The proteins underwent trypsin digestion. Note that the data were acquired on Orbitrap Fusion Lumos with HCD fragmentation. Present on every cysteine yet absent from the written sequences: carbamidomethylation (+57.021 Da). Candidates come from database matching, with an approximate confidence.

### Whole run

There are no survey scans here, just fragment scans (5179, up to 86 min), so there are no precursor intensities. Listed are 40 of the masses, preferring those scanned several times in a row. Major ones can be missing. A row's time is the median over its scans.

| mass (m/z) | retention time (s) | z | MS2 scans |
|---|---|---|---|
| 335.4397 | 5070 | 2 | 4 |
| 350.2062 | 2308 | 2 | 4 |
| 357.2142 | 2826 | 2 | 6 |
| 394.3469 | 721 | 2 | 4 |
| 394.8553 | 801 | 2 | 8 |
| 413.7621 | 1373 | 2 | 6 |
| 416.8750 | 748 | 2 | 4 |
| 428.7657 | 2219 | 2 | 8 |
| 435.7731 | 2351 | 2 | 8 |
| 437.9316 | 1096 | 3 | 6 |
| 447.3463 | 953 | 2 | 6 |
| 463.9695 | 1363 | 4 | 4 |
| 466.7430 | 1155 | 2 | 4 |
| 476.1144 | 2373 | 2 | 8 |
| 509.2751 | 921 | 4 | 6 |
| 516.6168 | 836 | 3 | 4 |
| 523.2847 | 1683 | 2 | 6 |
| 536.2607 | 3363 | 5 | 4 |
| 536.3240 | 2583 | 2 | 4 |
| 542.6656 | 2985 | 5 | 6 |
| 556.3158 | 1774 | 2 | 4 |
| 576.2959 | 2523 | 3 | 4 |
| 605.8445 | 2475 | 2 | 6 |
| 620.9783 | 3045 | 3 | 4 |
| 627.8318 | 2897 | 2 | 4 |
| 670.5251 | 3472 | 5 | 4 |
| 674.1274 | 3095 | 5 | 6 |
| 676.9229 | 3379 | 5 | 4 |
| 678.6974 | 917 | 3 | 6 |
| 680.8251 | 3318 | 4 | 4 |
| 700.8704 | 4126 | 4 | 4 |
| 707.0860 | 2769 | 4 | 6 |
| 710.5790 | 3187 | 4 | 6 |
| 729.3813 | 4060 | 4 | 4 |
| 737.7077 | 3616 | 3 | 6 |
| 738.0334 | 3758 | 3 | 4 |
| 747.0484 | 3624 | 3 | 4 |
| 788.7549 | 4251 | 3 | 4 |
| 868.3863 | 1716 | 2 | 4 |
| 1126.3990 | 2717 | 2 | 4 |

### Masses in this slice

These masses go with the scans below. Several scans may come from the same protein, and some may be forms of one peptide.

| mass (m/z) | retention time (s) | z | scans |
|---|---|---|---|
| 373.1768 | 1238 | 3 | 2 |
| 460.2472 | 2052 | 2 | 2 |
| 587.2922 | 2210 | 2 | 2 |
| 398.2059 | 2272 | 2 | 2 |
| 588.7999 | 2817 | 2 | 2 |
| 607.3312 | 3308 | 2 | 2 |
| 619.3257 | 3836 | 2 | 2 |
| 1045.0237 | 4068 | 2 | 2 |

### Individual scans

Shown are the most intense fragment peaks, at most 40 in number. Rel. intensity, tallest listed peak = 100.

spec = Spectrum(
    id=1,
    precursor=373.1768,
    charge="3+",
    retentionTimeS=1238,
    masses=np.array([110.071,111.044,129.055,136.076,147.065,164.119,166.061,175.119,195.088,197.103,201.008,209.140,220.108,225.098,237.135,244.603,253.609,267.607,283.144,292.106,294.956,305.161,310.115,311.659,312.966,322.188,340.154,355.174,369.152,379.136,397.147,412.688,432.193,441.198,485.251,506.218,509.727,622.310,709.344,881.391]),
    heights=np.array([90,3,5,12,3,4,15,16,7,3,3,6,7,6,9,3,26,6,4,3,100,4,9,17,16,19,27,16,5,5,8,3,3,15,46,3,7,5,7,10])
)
Peak annotations: 110.07 [H immonium], 136.08 [Y immonium], 175.12 [y1+], 195.09 [internal HG], 197.10 [internal SH-CO], 209.14 [a2+], 225.10 [internal SH], 237.14 [b2+], 305.16 [y2-NH3+], 310.12 [internal HGD], 311.66 [y4++], 322.19 [y2+], 340.15 [y8+++], 355.17 [y5++], 397.15 [internal HGDS], 412.69 [y6++], 432.19 [y7-H2O++], 441.20 [y7++], 485.25 [y3+], 509.73 [y8++], 622.31 [y4+], 709.34 [y5+], 881.39 [y7+]
Hits: {"VHGDSHYFR": "99%"}

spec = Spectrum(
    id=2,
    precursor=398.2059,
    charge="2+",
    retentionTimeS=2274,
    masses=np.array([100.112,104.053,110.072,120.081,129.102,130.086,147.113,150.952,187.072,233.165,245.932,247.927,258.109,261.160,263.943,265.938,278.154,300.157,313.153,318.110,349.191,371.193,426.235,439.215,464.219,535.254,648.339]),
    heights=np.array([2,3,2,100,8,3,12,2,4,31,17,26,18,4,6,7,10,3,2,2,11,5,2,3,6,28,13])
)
Peak annotations: 104.05 [M immonium], 120.08 [F immonium], 129.10 [y1-H2O+], 130.09 [y1-NH3+], 147.11 [y1+], 187.07 [internal AD], 233.17 [a2+], 258.11 [internal ADA], 261.16 [b2+], 278.15 [y2+], 300.16 [internal LAD], 318.11 [internal DAM], 349.19 [y3+], 371.19 [internal LADA], 464.22 [y4+], 535.25 [y5+], 648.34 [y6+]
Hits: {"FLADAMK": "99%"}

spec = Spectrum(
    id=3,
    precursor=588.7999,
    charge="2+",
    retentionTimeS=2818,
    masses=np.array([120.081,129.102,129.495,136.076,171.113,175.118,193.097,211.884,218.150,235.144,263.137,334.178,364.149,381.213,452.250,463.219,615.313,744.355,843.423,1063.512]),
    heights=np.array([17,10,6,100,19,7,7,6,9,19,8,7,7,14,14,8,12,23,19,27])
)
Peak annotations: 129.10 [y1-H2O+], 136.08 [Y immonium], 171.11 [b2+], 218.15 [y2+], 235.14 [internal YV-CO], 263.14 [internal YV], 334.18 [b3+], 364.15 [internal EYA], 381.21 [y3+], 452.25 [y4+], 463.22 [internal VEYA], 615.31 [y5+], 744.36 [y6+], 843.42 [y7+], 1063.51 [y9+]
Hits: {"IGYVEYAYAK": "99%"}

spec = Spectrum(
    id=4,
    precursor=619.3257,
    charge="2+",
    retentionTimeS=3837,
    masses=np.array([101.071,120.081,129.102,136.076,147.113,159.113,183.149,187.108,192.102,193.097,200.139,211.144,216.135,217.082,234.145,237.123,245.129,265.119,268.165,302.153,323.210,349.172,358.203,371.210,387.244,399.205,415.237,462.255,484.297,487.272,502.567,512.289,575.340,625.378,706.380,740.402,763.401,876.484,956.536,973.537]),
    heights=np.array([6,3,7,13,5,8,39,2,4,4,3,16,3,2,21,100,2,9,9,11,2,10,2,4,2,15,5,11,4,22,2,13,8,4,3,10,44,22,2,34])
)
Peak annotations: none made
Hits: unidentified

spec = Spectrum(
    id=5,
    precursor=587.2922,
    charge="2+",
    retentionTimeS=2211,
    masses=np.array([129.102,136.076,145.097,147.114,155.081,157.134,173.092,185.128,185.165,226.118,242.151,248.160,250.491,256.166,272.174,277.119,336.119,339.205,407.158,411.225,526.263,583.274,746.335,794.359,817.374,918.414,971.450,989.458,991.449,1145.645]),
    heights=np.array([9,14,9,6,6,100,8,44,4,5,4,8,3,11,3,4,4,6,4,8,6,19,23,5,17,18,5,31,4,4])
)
Peak annotations: 129.10 [y1-H2O+], 136.08 [Y immonium], 145.10 [internal AT-CO], 147.11 [y1+], 155.08 [internal AT-H2O], 157.13 [a2+], 173.09 [internal AT], 185.13 [b2+], 248.16 [y2+], 256.17 [b3+], 336.12 [internal YGD], 339.21 [b4-H2O+], 407.16 [internal AYGD], 411.23 [y3+], 583.27 [y5+], 746.34 [y6+], 817.37 [y7+], 918.41 [y8+], 971.45 [y9-H2O+], 989.46 [y9+]
Hits: {"AIATAYGDYTK": "99%"}

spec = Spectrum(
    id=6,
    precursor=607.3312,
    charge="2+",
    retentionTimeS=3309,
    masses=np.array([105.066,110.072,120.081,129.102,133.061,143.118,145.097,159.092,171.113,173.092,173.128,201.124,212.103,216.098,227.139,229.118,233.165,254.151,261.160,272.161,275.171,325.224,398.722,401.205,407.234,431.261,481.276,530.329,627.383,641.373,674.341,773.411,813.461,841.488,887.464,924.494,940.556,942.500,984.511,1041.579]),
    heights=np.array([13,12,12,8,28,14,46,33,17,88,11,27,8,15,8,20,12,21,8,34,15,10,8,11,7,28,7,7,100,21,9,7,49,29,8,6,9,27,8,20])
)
Peak annotations: 129.10 [y1-H2O+], 143.12 [internal AV-CO], 145.10 [a2+], 159.09 [W immonium], 171.11 [internal AV], 173.09 [b2+], 201.12 [y2-NH3+], 229.12 [internal VE], 254.15 [b3-H2O+], 272.16 [b3+], 275.17 [y3+], 398.72 [y8-NH3++], 401.21 [b4+], 407.23 [y8++], 431.26 [y5+], 481.28 [internal PVGVGA], 530.33 [y6+], 627.38 [y7+], 813.46 [y8+], 924.49 [y9-H2O+], 942.50 [y9+], 1041.58 [y10+]
Hits: {"TAVEWPVGVGAK": "99%"}

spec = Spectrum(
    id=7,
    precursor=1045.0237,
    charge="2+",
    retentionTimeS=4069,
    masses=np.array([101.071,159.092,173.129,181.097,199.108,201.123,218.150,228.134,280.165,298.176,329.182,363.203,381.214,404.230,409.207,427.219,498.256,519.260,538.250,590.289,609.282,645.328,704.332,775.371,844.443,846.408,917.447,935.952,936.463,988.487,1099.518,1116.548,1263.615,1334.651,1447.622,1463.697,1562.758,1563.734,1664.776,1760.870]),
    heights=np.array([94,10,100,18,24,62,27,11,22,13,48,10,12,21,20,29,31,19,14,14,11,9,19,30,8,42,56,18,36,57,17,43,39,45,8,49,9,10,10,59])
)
Peak annotations: none made
Hits: unknown

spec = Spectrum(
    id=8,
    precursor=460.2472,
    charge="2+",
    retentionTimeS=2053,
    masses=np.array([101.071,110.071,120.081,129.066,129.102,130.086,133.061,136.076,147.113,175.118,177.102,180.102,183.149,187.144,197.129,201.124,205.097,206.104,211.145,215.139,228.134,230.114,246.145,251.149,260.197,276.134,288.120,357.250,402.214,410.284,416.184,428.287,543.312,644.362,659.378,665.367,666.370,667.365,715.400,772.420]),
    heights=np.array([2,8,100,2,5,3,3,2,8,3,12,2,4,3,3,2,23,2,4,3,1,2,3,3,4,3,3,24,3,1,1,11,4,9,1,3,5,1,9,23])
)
Peak annotations: 101.07 [internal GA-CO], 120.08 [F immonium], 129.07 [internal GA], 129.10 [y1-H2O+], 130.09 [y1-NH3+], 147.11 [y1+], 177.10 [a2+], 183.15 [internal PL-CO], 205.10 [b2+], 211.15 [internal PL], 230.11 [internal GAT], 260.20 [y2+], 276.13 [b3+], 288.12 [internal ATD], 357.25 [y3+], 428.29 [y4+], 543.31 [y5+], 644.36 [y6+], 715.40 [y7+], 772.42 [y8+]
Hits: {"FGATDAPLK": "99%"}

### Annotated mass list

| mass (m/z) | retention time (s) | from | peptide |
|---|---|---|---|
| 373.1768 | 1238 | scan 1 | VHGDSHYFR |
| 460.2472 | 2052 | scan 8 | FGATDAPLK |
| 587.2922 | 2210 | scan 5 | AIATAYGDYTK |
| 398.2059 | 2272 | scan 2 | FLADAMK |
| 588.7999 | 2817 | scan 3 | IGYVEYAYAK |
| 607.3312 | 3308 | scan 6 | TAVEWPVGVGAK |
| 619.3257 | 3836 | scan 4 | unknown |
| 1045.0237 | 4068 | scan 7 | unknown |